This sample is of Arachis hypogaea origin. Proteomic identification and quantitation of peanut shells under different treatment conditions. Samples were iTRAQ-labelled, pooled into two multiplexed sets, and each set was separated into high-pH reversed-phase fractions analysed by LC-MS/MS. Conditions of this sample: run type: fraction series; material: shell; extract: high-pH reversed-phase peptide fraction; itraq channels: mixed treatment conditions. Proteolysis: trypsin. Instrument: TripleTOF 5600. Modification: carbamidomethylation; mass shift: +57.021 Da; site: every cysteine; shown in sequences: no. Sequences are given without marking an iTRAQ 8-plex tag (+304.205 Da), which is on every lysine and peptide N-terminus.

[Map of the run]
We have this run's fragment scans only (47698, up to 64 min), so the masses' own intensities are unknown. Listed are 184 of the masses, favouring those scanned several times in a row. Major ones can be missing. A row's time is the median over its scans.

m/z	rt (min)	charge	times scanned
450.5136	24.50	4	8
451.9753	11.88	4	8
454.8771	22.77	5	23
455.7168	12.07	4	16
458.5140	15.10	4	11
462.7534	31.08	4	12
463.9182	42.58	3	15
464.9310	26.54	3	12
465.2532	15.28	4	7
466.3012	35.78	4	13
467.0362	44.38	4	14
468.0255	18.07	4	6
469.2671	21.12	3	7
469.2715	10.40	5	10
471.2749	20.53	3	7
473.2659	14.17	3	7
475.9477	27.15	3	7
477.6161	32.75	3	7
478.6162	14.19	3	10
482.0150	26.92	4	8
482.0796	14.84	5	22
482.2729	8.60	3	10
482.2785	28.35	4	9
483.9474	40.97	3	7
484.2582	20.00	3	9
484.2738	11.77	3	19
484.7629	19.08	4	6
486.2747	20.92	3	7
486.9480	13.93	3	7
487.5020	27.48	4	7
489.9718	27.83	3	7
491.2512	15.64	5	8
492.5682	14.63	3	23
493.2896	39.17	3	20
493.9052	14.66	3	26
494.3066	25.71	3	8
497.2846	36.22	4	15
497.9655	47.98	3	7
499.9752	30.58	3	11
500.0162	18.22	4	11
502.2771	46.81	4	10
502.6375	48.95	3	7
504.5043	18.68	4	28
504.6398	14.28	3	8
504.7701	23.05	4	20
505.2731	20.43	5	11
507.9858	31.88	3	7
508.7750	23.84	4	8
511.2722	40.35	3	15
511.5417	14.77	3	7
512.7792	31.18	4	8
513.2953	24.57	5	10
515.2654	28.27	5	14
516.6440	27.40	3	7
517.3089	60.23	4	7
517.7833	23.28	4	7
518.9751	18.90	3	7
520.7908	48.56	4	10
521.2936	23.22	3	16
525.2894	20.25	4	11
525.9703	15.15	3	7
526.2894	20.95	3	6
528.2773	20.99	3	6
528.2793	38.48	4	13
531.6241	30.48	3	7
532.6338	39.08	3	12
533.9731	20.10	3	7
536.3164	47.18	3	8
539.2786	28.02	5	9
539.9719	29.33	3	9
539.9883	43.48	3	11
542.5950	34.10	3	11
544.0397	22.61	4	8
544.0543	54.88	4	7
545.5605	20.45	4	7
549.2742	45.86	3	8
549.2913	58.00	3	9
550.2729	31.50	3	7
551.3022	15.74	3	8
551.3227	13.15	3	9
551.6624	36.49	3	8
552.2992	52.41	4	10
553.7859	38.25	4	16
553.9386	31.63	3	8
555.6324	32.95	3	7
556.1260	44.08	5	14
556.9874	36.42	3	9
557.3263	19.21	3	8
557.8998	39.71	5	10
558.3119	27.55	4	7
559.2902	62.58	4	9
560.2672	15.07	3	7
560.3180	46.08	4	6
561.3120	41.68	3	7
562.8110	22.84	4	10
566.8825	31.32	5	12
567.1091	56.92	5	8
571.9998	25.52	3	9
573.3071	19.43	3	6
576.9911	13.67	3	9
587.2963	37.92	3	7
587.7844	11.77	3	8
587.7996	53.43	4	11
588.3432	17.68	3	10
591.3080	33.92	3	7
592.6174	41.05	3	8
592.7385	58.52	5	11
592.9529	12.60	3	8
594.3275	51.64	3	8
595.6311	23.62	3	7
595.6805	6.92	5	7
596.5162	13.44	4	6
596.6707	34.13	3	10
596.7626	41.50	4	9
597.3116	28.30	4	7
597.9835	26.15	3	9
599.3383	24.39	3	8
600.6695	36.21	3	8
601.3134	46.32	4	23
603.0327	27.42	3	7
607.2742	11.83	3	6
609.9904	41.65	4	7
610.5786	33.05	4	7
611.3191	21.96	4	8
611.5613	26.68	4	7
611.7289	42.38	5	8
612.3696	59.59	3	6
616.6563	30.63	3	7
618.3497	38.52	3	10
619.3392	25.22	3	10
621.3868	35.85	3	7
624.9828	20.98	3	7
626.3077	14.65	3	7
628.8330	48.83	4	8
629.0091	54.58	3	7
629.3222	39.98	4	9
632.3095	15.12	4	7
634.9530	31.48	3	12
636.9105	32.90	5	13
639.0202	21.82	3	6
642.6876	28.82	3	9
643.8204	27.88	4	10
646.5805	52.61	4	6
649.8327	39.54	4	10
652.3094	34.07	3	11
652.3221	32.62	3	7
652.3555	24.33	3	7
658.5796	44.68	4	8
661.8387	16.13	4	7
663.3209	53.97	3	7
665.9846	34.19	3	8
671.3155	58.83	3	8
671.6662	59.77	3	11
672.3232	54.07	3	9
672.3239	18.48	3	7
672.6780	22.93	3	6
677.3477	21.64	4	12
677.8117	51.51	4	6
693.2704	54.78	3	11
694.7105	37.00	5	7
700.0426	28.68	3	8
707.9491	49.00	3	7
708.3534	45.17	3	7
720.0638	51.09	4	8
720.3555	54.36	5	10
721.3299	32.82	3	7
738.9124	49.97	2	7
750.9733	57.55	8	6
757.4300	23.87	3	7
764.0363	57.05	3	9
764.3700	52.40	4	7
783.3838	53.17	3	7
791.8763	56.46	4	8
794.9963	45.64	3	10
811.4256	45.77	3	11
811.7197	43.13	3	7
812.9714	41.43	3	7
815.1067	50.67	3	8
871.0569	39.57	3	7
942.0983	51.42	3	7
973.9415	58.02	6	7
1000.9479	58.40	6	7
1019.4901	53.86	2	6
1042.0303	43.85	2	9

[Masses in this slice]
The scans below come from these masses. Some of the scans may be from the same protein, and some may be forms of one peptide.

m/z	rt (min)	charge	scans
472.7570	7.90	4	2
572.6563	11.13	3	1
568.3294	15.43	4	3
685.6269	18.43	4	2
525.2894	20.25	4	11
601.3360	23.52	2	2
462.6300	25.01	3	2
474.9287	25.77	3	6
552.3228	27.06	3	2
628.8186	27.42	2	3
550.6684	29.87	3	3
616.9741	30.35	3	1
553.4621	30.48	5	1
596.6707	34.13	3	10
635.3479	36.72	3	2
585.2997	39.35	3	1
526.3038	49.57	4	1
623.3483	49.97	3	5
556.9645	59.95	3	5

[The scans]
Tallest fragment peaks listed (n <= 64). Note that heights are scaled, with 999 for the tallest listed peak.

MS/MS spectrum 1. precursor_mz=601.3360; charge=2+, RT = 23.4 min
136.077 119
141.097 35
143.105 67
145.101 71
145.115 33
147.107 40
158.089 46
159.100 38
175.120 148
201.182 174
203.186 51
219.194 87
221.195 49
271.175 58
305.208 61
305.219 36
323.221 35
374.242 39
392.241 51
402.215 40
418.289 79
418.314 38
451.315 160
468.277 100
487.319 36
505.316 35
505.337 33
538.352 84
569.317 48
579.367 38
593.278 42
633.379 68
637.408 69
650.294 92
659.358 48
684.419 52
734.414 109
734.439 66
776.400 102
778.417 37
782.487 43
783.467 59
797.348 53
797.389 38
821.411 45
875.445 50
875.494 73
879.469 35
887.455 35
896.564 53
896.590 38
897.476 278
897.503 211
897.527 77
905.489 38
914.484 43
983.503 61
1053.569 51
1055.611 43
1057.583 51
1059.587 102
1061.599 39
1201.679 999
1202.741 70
Explained peaks: y1 +R 175.120, y5 633.379, y6 +T 734.414, b1 +Y 468.277, b2 +T 569.317, b4 +LT 783.467, b5 +M 914.484, y1-NH3 158.089, y2-NH3 271.175, y3-NH3 402.215, prec 1201.679, imm(Y) 136.077, whole tag 305.208
Proposed sequence: YTLTMLR (0.99)
From: Fructose-bisphosphate aldolase (Ahy_B09g099913, A0A444XV97)

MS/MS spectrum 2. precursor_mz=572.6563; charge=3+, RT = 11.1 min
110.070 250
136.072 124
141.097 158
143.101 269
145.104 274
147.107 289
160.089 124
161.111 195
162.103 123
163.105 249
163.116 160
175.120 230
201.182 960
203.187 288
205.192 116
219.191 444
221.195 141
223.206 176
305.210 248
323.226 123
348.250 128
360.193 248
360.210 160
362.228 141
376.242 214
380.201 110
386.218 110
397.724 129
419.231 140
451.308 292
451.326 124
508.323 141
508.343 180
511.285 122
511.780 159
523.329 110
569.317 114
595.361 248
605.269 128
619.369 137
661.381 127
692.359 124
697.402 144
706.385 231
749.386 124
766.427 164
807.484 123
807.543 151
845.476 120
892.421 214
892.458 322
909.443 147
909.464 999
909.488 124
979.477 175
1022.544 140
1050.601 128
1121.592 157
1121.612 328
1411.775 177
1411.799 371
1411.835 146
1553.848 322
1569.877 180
Explained peaks: y1 +K 451.326, y2 +G 508.343, y3 +S 595.361, y5 +IV 807.543, b1 +A 376.242, b2 +F 523.329, b4++ +RD 397.724, b5 +D 909.464, b6 +I 1022.544, b6++ 511.780, b7 +V 1121.612, b3-H2O 661.381, b5-NH3 892.458, a1 348.250, whole tag 305.210
Proposed sequence: AFRDDIVSGK (0.99)
From: Peptidyl-prolyl cis-trans isomerase (Ahy_B05g079179, A0A444Z949)

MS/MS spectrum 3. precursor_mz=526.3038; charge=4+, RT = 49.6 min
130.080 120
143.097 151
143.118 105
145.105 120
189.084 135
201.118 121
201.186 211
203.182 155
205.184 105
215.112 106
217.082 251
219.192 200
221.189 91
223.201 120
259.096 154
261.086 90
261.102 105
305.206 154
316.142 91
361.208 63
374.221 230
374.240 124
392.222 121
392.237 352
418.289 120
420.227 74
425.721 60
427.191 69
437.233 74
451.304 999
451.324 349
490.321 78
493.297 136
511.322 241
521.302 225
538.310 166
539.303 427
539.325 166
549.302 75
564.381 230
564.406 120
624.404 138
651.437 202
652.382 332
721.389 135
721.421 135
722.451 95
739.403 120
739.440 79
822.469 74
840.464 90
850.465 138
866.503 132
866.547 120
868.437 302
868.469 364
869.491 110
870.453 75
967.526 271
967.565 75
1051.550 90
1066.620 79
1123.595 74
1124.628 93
Explained peaks: y1 +K 451.324, y2 +I 564.406, y3 +S 651.437, y4 +A 722.451, y6 +GS 866.547, y7++ +I 490.321, b1 +S 392.237, b2 +F 539.303, b3 +I 652.382, b4 +S 739.440, b5 +E 868.469, b6 +V 967.526, b7 +V 1066.620, b8 +G 1123.595, b2-H2O 521.302, b4-H2O 721.421, b5-H2O 850.465, a2 511.322, a3 624.404
Proposed sequence: SFISEVVGIGSASIK (0.99)
From: VHS domain-containing protein (DS421_19g639300, A0A6B9V3C6)

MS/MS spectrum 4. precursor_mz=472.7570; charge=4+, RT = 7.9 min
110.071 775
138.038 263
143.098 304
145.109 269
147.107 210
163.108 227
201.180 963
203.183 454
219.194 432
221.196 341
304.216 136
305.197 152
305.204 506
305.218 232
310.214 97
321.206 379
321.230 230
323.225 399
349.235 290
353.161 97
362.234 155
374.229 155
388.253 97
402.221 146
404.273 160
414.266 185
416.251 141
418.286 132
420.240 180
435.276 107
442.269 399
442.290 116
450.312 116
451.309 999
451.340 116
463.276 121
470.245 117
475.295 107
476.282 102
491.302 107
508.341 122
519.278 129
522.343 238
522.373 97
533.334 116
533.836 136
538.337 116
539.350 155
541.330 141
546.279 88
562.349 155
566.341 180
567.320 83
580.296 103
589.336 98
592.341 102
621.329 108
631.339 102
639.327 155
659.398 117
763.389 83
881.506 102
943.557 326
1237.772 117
Explained peaks: no assignments
Proposed sequence: no peptide assigned

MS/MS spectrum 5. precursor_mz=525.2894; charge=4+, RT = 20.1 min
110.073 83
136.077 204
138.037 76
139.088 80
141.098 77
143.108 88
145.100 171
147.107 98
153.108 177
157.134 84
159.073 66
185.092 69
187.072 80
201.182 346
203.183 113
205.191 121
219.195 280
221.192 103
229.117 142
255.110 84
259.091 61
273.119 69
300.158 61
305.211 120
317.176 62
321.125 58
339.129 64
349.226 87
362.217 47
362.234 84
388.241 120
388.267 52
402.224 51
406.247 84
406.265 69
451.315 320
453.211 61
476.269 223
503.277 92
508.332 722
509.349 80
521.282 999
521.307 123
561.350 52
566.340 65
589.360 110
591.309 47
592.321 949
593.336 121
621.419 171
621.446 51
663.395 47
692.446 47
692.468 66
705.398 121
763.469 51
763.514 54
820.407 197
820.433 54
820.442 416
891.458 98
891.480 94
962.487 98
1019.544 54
Explained peaks: y1 +K 451.315, y2 +G 508.332, y3 +I 621.419, y4 +A 692.468, y5 +A 763.514, b1 +T 406.265, b2 +D 521.282, b3 +A 592.321, b4 +L 705.398, b5 +D 820.433, b6 +A 891.480, b7 +A 962.487, b8 +G 1019.544, b2-H2O 503.277, DA-CO internal 159.073, DA internal 187.072, LD internal 229.117, GNT-H2O internal 255.110, GNT internal 273.119, DAL internal 300.158, whole tag 305.211
Proposed sequence: TDALDAAGNTTAAIGK (0.99)
From: H(+)-exporting diphosphatase (Ahy_A09g046664, A0A445BQJ6)

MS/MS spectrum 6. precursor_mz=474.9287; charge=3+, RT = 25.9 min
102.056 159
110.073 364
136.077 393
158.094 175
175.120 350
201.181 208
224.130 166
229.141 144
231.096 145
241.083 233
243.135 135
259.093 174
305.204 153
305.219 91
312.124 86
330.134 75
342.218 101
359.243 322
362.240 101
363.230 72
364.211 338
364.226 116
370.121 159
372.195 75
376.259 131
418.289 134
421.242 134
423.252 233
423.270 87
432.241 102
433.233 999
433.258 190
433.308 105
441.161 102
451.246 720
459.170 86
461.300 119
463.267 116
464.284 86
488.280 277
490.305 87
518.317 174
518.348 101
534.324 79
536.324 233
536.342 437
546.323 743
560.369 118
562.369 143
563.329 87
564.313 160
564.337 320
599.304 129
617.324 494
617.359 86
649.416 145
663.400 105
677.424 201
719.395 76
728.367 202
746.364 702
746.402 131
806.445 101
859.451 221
Explained peaks: no assignments
Proposed sequence: no reliable match

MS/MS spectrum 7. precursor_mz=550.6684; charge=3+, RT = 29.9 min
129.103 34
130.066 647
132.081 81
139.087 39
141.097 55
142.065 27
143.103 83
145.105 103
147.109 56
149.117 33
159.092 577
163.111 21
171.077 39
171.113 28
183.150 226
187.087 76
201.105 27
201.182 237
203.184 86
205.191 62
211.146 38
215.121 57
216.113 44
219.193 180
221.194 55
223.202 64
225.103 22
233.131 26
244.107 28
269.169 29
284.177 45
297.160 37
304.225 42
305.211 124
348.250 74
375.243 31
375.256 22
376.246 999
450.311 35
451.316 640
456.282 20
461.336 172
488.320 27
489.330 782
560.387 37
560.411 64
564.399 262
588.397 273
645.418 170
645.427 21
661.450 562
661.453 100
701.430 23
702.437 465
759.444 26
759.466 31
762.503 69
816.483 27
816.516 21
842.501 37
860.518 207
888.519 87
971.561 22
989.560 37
Explained peaks: y1 +K 451.316, y2 +I 564.399, y3 +P 661.453, y4 +T 762.503, b1 +A 376.246, b2 +L 489.330, b3 +V 588.397, b4 +G 645.427, b5 +G 702.437, b6 +W 888.519, b7 +T 989.560, b7-H2O 971.561, a1 348.250, a2 461.336, a3 560.411, a6 860.518, PI-CO internal 183.150, PI internal 211.146, GW-CO internal 216.113, GW internal 244.107, imm(W) 159.092, whole tag 305.211
Proposed sequence: ALVGGWTPIK (0.99)
From: Cystatin domain-containing protein (Ahy_B04g069555, A0A444ZCY5)

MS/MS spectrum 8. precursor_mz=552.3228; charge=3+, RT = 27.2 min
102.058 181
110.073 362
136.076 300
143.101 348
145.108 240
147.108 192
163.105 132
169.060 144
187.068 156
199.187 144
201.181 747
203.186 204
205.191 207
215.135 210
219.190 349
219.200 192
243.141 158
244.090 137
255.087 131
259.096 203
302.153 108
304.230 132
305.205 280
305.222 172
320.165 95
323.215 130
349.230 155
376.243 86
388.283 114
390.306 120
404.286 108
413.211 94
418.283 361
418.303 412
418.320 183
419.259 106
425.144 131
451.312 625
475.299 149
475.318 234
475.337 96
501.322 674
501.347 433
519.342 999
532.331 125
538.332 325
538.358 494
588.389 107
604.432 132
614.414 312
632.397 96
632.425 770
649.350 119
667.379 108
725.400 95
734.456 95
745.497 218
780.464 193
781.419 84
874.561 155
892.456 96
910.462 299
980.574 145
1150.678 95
Explained peaks: y1 +K 451.312, y2 +S 538.358, y3 +E 667.379, y5 +GG 781.419, y6 +E 910.462, b1 +I 418.303, b2 +T 519.342, b3 +I 632.425, b4 +L 745.497, b5 +E 874.561, y6-H2O 892.456, b2-H2O 501.322, b3-H2O 614.414, a1 390.306, a3 604.432, EGG internal 244.090, whole tag 305.205
Proposed sequence: ITILEGGESK (0.95)
From: Bet v I/Major latex protein domain-containing protein (Ahy_Scaffold6g108207, A0A444WPL4)

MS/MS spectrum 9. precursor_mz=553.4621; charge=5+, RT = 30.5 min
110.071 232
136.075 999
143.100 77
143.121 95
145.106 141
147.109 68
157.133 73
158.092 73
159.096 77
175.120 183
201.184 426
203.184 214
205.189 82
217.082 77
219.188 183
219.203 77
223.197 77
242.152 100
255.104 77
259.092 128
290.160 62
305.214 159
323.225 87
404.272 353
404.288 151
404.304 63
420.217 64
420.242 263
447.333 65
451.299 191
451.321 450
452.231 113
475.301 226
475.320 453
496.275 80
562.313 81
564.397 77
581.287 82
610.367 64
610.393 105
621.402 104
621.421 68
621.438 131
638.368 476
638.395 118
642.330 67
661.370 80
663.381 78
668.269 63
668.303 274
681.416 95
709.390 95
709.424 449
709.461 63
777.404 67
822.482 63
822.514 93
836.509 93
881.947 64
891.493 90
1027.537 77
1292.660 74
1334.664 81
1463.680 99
Explained peaks: y1 +R 175.120, y3 +YN 452.231, y4 +E 581.287, y5 +S 668.303, b1 +D 420.242, b3 +LQ 661.370, b6 +NN[+0.9840]H 1027.537, b9 +HVA 1334.664, b10 +E 1463.680, b13++ +IAD 881.947, y1-NH3 158.092, imm(H) 110.071, imm(Y) 136.075, whole tag 305.214
Proposed sequence: DLQNN[+0.9840]HHVAEIADYAVSEYNR (0.50); alternatively DLQN[+0.9840]NHHVAEIADYAVSEYNR (0.40)
From: Cystatin domain-containing protein (Ahy_B04g069555, A0A444ZCY5)

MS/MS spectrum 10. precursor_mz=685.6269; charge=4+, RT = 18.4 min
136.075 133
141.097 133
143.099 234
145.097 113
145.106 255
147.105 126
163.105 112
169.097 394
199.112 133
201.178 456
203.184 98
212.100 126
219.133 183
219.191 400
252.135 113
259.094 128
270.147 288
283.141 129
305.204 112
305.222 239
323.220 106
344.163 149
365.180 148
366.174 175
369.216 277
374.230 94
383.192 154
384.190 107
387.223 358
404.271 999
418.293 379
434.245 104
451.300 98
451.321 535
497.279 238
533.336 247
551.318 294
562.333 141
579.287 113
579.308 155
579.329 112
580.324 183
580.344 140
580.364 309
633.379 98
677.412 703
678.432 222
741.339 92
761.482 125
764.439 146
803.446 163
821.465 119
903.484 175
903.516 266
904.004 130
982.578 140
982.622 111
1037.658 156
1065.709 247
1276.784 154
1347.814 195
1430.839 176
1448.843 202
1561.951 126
Explained peaks: y1 +K 451.321, y2 +E 580.364, y3 +P 677.412, y4 +S 764.439, y5 +G 821.465, b1 +L 418.293, b3 +TN 633.379, b4 +K 1065.709, b4++ 533.336, b6 +PN 1276.784, b7 +A 1347.814, b8 +T 1448.843, b9 +I 1561.951, b11++ +ED 903.516, y2-H2O 562.333, y5-H2O 803.446, b8-H2O 1430.839, PNA internal 283.141, PNAT internal 384.190, b11++ iso1 904.004
Proposed sequence: LTNKPNATIEDIGSPEK (0.99)
From: PsbP C-terminal domain-containing protein (Ahy_A10g047382, A0A445B2D4)

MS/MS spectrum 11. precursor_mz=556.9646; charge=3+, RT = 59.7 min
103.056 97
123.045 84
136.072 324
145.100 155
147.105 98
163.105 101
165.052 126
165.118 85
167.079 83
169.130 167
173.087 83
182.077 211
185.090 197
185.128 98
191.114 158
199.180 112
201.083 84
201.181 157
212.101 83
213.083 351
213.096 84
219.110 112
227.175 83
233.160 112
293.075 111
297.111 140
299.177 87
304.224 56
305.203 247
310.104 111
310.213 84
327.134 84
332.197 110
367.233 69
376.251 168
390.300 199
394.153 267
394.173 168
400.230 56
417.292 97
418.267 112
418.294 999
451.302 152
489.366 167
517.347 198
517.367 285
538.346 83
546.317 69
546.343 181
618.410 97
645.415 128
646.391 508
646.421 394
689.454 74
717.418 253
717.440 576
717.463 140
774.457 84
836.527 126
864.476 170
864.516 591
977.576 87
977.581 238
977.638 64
Explained peaks: y1 +Y 182.077, y2 +D 297.111, y3 +P 394.153, b1 +L 418.294, b2 +V 517.367, b3 +E 646.421, b4 +A 717.440, b5 +F 864.516, b6 +L 977.581, a1 390.300, a2 489.366, a3 618.410, a4 689.454, AFL internal 332.197
Proposed sequence: LVEAFLLANPDY (0.99)
From: Bet v I/Major latex protein domain-containing protein (Ahy_Scaffold6g108207, A0A444WPL4)

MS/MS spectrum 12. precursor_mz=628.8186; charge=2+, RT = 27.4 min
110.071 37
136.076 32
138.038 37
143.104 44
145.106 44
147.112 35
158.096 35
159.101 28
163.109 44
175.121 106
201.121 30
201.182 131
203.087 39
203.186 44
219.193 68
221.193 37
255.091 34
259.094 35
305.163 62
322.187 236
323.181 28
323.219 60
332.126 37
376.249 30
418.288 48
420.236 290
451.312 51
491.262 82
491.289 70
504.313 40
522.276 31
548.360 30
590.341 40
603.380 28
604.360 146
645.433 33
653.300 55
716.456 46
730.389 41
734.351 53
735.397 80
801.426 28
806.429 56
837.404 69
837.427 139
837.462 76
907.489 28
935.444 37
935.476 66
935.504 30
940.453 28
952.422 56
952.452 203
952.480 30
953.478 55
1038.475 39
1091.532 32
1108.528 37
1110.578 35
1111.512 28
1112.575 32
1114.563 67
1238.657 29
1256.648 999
Explained peaks: y1 +R 175.121, y2 +F 322.187, y4 +AE 522.276, y5 +M 653.300, y7 +AI 837.427, b1 +D 420.236, b2 +A 491.289, b3 +I 604.360, b4 +M 735.397, b5 +A 806.429, b6 +E 935.476, y1-NH3 158.096, y2-NH3 305.163, a6 907.489, prec 1256.648, MAE internal 332.126
Proposed sequence: DAIMAEFR (0.99)
From: RNA helicase (Ahy_A03g010384, A0A445DMJ3)

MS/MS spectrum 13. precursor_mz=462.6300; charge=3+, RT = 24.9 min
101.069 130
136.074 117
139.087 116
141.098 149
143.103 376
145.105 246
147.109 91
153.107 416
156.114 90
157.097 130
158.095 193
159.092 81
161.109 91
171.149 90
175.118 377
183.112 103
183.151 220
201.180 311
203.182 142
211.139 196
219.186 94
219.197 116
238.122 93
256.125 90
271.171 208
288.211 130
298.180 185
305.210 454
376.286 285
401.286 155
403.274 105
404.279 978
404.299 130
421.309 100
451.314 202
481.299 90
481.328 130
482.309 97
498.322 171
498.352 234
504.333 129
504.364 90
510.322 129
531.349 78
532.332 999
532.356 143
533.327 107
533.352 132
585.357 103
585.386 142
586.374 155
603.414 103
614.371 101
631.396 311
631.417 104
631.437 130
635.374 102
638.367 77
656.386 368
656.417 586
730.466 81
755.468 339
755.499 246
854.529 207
Explained peaks: y1 +R 175.118, y2 +I 288.211, y3 +L 401.286, y4 +P 498.352, y5 +S 585.386, y6 +A 656.417, y7 +V 755.468, y8 +V 854.529, b1 +V 404.279, b2 +Q 532.332, b3 +V 631.417, b4 +V 730.466, y1-NH3 158.095, y2-NH3 271.171, y4-NH3 481.299, b3-NH3 614.371, a1 376.286, a2 504.333, a3 603.414, PL-CO internal 183.151, PL internal 211.139, ASP-H2O internal 238.122, ASP internal 256.125, SPL internal 298.180, imm(Q) 101.069, whole tag 305.210, b2 iso1 533.327
Proposed sequence: VQVVASPLIR (0.99)
From: PsbP C-terminal domain-containing protein (Ahy_A10g047382, A0A445B2D4)

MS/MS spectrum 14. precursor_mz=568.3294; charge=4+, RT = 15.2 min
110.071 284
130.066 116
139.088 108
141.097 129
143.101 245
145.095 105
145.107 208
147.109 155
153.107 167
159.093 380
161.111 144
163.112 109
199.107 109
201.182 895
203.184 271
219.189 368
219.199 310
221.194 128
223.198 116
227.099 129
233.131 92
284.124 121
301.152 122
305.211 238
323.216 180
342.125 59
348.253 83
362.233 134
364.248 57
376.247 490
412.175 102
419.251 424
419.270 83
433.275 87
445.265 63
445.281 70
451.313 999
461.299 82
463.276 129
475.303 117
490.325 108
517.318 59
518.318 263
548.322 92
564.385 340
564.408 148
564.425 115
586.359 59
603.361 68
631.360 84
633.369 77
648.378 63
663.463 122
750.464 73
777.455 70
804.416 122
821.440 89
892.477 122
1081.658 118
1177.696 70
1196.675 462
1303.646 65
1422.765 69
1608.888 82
Explained peaks: y1 +K 451.313, y3 +VI 663.463, b1 +A 376.247, b2 +S 463.276, b4 +WK 1081.658, b5 +D 1196.675, b7 +PE 1422.765, b9++ +GQ 804.416, b2-H2O 445.265, a1 348.253, PEG internal 284.124, DPE internal 342.125, PEGQ internal 412.175, SWKD internal 821.440, imm(W) 159.093, whole tag 305.211
Proposed sequence: ASWKDPEGQVIK (0.99)
From: Peptidyl-prolyl cis-trans isomerase (Ahy_B05g079179, A0A444Z949)

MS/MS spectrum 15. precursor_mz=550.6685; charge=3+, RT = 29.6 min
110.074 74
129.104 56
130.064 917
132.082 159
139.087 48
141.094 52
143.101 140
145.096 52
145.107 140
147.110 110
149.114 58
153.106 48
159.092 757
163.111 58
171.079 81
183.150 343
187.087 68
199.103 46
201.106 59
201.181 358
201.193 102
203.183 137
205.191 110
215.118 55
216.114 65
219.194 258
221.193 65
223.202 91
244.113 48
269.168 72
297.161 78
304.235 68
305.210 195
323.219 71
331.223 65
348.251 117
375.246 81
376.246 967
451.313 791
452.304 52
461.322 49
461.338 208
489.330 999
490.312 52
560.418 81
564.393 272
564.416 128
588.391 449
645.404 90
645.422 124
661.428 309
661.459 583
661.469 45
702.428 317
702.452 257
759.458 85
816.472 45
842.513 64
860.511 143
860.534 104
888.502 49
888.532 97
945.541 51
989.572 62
The same precursor as scan 7 and at about the same time. Recurring here: that scan's b3, b4, b5, b6, b7, y1, y2 and y3.
Explained peaks: y1 +K 451.313, y2 +I 564.393, y3 +P 661.459, y3++ 331.223, b1 +A 376.246, b2 +L 489.330, b3 +V 588.391, b4 +G 645.422, b5 +G 702.452, b6 +W 888.532, b7 +T 989.572, a1 348.251, a2 461.338, a3 560.418, a6 860.534, TP internal 199.103, imm(W) 159.092, whole tag 305.210
Proposed sequence: ALVGGWTPIK (0.99)
From: Cystatin domain-containing protein (Ahy_B04g069555, A0A444ZCY5)

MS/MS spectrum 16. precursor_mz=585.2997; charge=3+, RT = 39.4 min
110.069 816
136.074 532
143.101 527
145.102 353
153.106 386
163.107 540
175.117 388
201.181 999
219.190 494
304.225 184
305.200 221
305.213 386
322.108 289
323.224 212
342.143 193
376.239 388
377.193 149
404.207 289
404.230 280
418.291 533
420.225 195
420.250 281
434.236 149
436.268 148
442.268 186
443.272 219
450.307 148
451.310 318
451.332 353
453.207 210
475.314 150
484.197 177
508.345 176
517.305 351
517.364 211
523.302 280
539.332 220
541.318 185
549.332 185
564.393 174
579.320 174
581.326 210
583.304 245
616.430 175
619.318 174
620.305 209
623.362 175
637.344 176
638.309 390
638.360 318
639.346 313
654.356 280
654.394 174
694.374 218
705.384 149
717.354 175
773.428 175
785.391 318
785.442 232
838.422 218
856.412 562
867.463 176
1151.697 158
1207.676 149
Explained peaks: y1 +R 175.117, y4 +ASA 404.230, y5 +I 517.305, y6 +H 654.356, y8 +SD 856.412, b1 +A 376.239, b2 +F 523.302, b3 +D 638.360, b4 +F 785.391, b8++ 619.318, y6-NH3 637.344, y8-H2O 838.422, b3-H2O 620.305, prec-H2O+++ 579.320, ISDH internal 453.207, imm(H) 110.069, whole tag 305.213
Proposed sequence: AFDFISDHIASAR (0.99)
From: VHS domain-containing protein (DS421_19g639300, A0A6B9V3C6)

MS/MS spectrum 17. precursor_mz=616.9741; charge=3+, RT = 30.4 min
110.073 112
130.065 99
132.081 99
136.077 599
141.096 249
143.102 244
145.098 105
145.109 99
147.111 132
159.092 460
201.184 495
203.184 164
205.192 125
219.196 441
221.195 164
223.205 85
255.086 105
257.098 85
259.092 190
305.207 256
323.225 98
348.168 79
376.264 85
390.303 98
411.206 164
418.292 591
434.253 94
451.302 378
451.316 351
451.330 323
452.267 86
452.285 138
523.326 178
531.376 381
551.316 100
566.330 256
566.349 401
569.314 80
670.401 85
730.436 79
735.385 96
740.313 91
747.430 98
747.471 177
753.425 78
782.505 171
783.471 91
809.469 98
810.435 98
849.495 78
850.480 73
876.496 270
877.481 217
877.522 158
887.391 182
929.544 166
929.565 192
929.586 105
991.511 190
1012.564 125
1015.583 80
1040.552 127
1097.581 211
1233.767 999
Explained peaks: no assignments
Proposed sequence: no confident match

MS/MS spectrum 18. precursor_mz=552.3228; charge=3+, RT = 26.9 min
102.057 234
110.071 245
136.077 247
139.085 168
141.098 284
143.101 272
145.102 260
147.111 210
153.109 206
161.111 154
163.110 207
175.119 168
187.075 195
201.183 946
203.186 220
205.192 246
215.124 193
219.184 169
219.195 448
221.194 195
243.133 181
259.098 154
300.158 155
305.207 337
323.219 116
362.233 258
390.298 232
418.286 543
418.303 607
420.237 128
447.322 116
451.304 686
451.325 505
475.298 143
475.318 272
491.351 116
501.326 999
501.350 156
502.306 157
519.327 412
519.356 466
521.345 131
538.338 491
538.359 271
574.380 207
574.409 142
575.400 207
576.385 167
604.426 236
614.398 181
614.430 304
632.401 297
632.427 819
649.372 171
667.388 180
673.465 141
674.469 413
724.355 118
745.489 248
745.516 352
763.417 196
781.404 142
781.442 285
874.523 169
Same precursor as scan 8 and at about the same time. Shared peaks include scan 8's b1, b3, y2 and y3.
Explained peaks: y1 +K 451.325, y2 +S 538.359, y3 +E 667.388, y5 +GG 781.442, b1 +I 418.303, b2 +T 519.356, b3 +I 632.427, b4 +L 745.516, b5 +E 874.523, y2-NH3 521.345, y3-H2O 649.372, y5-H2O 763.417, b2-H2O 501.326, b3-H2O 614.430, a1 390.298, a2 491.351, a3 604.426, LEG internal 300.158, imm(E) 102.057
Proposed sequence: ITILEGGESK (0.95)
From: Bet v I/Major latex protein domain-containing protein (Ahy_Scaffold6g108207, A0A444WPL4)

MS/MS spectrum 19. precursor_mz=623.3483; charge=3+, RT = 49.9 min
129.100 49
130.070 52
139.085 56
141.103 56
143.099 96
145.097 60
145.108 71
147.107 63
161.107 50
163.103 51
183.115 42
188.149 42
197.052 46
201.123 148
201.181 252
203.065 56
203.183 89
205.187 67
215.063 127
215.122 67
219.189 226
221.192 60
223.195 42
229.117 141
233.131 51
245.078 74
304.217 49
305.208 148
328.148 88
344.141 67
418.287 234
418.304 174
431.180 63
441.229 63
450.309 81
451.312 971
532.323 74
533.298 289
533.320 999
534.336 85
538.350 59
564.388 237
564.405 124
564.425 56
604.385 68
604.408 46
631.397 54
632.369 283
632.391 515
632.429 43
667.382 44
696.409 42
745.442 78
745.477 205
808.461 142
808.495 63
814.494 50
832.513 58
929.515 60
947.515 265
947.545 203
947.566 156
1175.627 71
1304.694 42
Explained peaks: y1 +K 451.312, y2 +I 564.405, y4 +DE 808.461, b1 +L 418.304, b2 +D 533.320, b3 +V 632.391, b4 +L 745.477, b5 +S 832.513, b6 +D 947.545, b8 +LD 1175.627, b9 +E 1304.694, b5-H2O 814.494, b6-H2O 929.515, a3 604.408, LS-H2O internal 183.115, LS internal 201.123, SD internal 203.065, DL internal 229.117, DE internal 245.078, DLD internal 344.141, SDLD internal 431.180, whole tag 305.208
Proposed sequence: LDVLSDLDEIK (0.99)
From: Adenylosuccinate synthetase, chloroplastic (PURA, A0A444ZJY2)

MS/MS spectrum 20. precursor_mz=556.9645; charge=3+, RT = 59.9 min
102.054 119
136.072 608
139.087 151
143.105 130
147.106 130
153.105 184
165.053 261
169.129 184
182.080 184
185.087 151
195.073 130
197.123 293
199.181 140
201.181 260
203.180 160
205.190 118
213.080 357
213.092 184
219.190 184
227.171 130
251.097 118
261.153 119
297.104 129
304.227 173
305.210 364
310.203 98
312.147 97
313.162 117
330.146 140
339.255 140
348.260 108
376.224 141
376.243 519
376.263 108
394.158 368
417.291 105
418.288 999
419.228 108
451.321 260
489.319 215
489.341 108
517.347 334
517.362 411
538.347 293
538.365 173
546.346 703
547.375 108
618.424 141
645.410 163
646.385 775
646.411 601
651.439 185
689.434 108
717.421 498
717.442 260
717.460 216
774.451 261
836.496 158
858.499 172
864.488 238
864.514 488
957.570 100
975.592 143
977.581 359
Same precursor as scan 11 and at about the same time. The peaks in common include that scan's b2, b3, b4, b5, b6, y1, y2 and y3.
Explained peaks: y1 +Y 182.080, y2 +D 297.104, y3 +P 394.158, b1 +L 418.288, b2 +V 517.362, b3 +E 646.411, b4 +A 717.442, b5 +F 864.514, b6 +L 977.581, a3 618.424, imm(E) 102.054, imm(Y) 136.072, whole tag 305.210
Proposed sequence: LVEAFLLANPDY (0.99)
From: Bet v I/Major latex protein domain-containing protein (Ahy_Scaffold6g108207, A0A444WPL4)

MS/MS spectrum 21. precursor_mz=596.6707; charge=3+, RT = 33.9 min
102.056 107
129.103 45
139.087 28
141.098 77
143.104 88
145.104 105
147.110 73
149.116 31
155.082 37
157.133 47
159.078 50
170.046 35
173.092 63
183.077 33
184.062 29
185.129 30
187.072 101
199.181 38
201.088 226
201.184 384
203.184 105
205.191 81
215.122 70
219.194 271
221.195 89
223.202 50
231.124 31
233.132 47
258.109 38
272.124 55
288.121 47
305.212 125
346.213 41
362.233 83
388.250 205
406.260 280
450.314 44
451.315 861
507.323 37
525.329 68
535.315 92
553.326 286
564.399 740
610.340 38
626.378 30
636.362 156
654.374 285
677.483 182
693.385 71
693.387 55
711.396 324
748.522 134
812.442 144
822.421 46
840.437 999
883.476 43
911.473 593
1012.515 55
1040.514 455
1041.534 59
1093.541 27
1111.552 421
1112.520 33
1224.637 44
Explained peaks: y1 +K 451.315, y2 +L 564.399, y3 +L 677.483, y4 +A 748.522, b1 +T 406.260, b2 +F 553.326, b3 +T 654.374, b4 +G 711.396, b5 +E 840.437, b6 +A 911.473, b7 +E 1040.514, b8 +A 1111.552, b9 +L 1224.637, b2-H2O 535.315, b3-H2O 636.362, b4-H2O 693.387, b5-H2O 822.421, b8-H2O 1093.541, a2 525.329, a3 626.378, a5 812.442, a6 883.476, a7 1012.515, AL-CO internal 157.133, TG internal 159.078, EA-CO internal 173.092, EA-H2O internal 183.077, AL internal 185.129, GE internal 187.072, EA internal 201.088, GEA internal 258.109, AEA internal 272.124, TGE internal 288.121, imm(E) 102.056, whole tag 305.212, b7 iso1 1041.534
Proposed sequence: TFTGEAEALLK (0.99)
From: ATP synthase subunit alpha, chloroplastic (atpA, A0A191UJ70)

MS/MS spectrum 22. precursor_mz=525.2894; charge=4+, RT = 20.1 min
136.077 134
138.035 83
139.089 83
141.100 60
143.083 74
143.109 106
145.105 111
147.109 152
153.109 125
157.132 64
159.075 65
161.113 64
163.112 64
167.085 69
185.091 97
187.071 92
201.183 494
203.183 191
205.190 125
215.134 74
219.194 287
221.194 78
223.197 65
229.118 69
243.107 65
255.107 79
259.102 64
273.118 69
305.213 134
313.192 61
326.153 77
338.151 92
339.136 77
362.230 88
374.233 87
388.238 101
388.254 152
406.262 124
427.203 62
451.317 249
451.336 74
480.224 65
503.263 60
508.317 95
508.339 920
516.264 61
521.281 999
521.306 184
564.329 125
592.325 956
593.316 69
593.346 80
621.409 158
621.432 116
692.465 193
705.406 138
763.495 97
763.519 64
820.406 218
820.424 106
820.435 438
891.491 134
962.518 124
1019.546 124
Same precursor as scan 5 and at about the same time. Recurring here: scan 5's b4, b5, b6, b8, y1, y2, y3 and y4.
Explained peaks: y1 +K 451.317, y2 +G 508.339, y3 +I 621.432, y4 +A 692.465, y5 +A 763.495, b1 +T 406.262, b2 +D 521.281, b3 +A 592.325, b4 +L 705.406, b5 +D 820.435, b6 +A 891.491, b7 +A 962.518, b8 +G 1019.546, b2-H2O 503.263, a3 564.329, AA internal 143.083, DA-CO internal 159.075, DA internal 187.071, LD internal 229.118, AGN internal 243.107, GNT-H2O internal 255.107, GNT internal 273.118, AAIG internal 313.192, whole tag 305.213
Proposed sequence: TDALDAAGNTTAAIGK (0.99)
From: H(+)-exporting diphosphatase (Ahy_A09g046664, A0A445BQJ6)

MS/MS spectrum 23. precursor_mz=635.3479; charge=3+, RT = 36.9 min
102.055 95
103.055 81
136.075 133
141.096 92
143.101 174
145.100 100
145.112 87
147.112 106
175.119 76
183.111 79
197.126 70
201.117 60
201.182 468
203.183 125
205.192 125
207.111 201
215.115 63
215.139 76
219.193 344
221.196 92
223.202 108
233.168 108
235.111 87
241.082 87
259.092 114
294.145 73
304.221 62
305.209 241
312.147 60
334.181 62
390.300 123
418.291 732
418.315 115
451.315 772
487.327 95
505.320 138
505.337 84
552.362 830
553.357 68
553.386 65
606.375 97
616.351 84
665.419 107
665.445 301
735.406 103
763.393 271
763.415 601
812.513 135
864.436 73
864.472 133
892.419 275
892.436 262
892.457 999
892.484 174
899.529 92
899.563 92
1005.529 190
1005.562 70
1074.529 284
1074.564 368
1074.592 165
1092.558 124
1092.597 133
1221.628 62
Explained peaks: y1 +K 451.315, y2 +T 552.362, y3 +L 665.445, y4 +F 812.513, y5 +S 899.563, b1 +I 418.291, b2 +S 505.337, b4 +EE 763.415, b5 +E 892.457, b6 +I 1005.529, b7 +S 1092.558, y10-NH3++ 735.406, b2-H2O 487.327, b3-H2O 616.351, b7-H2O 1074.564, b8-H2O 1221.628, a1 390.300, a3 606.375, LT-H2O internal 197.126, LT internal 215.139, EE-H2O internal 241.082, EE internal 259.092, imm(E) 102.055, whole tag 305.209, y2 iso1 553.357
Proposed sequence: ISEEEISFLTK (0.99)
From: fructokinase (Ahy_A07g032155, A0A445C634)

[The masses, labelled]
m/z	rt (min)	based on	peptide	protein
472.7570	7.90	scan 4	not assigned	-
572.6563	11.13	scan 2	AFRDDIVSGK	Peptidyl-prolyl cis-trans isomerase (A0A444Z949)
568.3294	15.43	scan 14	ASWKDPEGQVIK	Peptidyl-prolyl cis-trans isomerase (A0A444Z949)
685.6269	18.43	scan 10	LTNKPNATIEDIGSPEK	PsbP C-terminal domain-containing protein (A0A445B2D4)
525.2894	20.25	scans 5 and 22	TDALDAAGNTTAAIGK	H(+)-exporting diphosphatase (A0A445BQJ6)
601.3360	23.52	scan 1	YTLTMLR	Fructose-bisphosphate aldolase (A0A444XV97)
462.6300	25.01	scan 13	VQVVASPLIR	PsbP C-terminal domain-containing protein (A0A445B2D4)
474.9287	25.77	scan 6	not assigned	-
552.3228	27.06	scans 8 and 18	ITILEGGESK	Bet v I/Major latex protein domain-containing protein (A0A444WPL4)
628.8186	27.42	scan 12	DAIMAEFR	RNA helicase (A0A445DMJ3)
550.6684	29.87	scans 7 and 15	ALVGGWTPIK	Cystatin domain-containing protein (A0A444ZCY5)
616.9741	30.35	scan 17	not assigned	-
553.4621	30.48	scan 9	DLQNN[+0.9840]HHVAEIADYAVSEYNR (site uncertain)	Cystatin domain-containing protein (A0A444ZCY5)
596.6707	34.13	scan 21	TFTGEAEALLK	atpA
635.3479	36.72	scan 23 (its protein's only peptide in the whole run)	ISEEEISFLTK	fructokinase (A0A445C634) (rests on one peptide)
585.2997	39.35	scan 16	AFDFISDHIASAR	VHS domain-containing protein (A0A6B9V3C6)
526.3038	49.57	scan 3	SFISEVVGIGSASIK	VHS domain-containing protein (A0A6B9V3C6)
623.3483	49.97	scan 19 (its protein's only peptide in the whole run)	LDVLSDLDEIK	PURA (rests on one peptide)
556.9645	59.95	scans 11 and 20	LVEAFLLANPDY	Bet v I/Major latex protein domain-containing protein (A0A444WPL4)

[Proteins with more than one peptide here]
- Scans 2 and 14: 2 peptides of Peptidyl-prolyl cis-trans isomerase (Ahy_B05g079179, A0A444Z949). These scans cover residues 106-117 and 130-139 of its 202 residues.
- Scans 3 and 16: 2 peptides of VHS domain-containing protein (DS421_19g639300, A0A6B9V3C6). These scans cover residues 165-179 and 683-695 of its 701 residues.
- Scans 7, 9 and 15: 2 peptides of Cystatin domain-containing protein (Ahy_B04g069555, A0A444ZCY5). These scans cover residues 25-55 of its 465 residues.
- Scans 8, 11, 18 and 20: 2 peptides of Bet v I/Major latex protein domain-containing protein (Ahy_Scaffold6g108207, A0A444WPL4). These scans cover residues 56-65 and 146-157 of its 157 residues.
- Scans 10 and 13: 2 peptides of PsbP C-terminal domain-containing protein (Ahy_A10g047382, A0A445B2D4). These scans cover residues 143-169 of its 256 residues.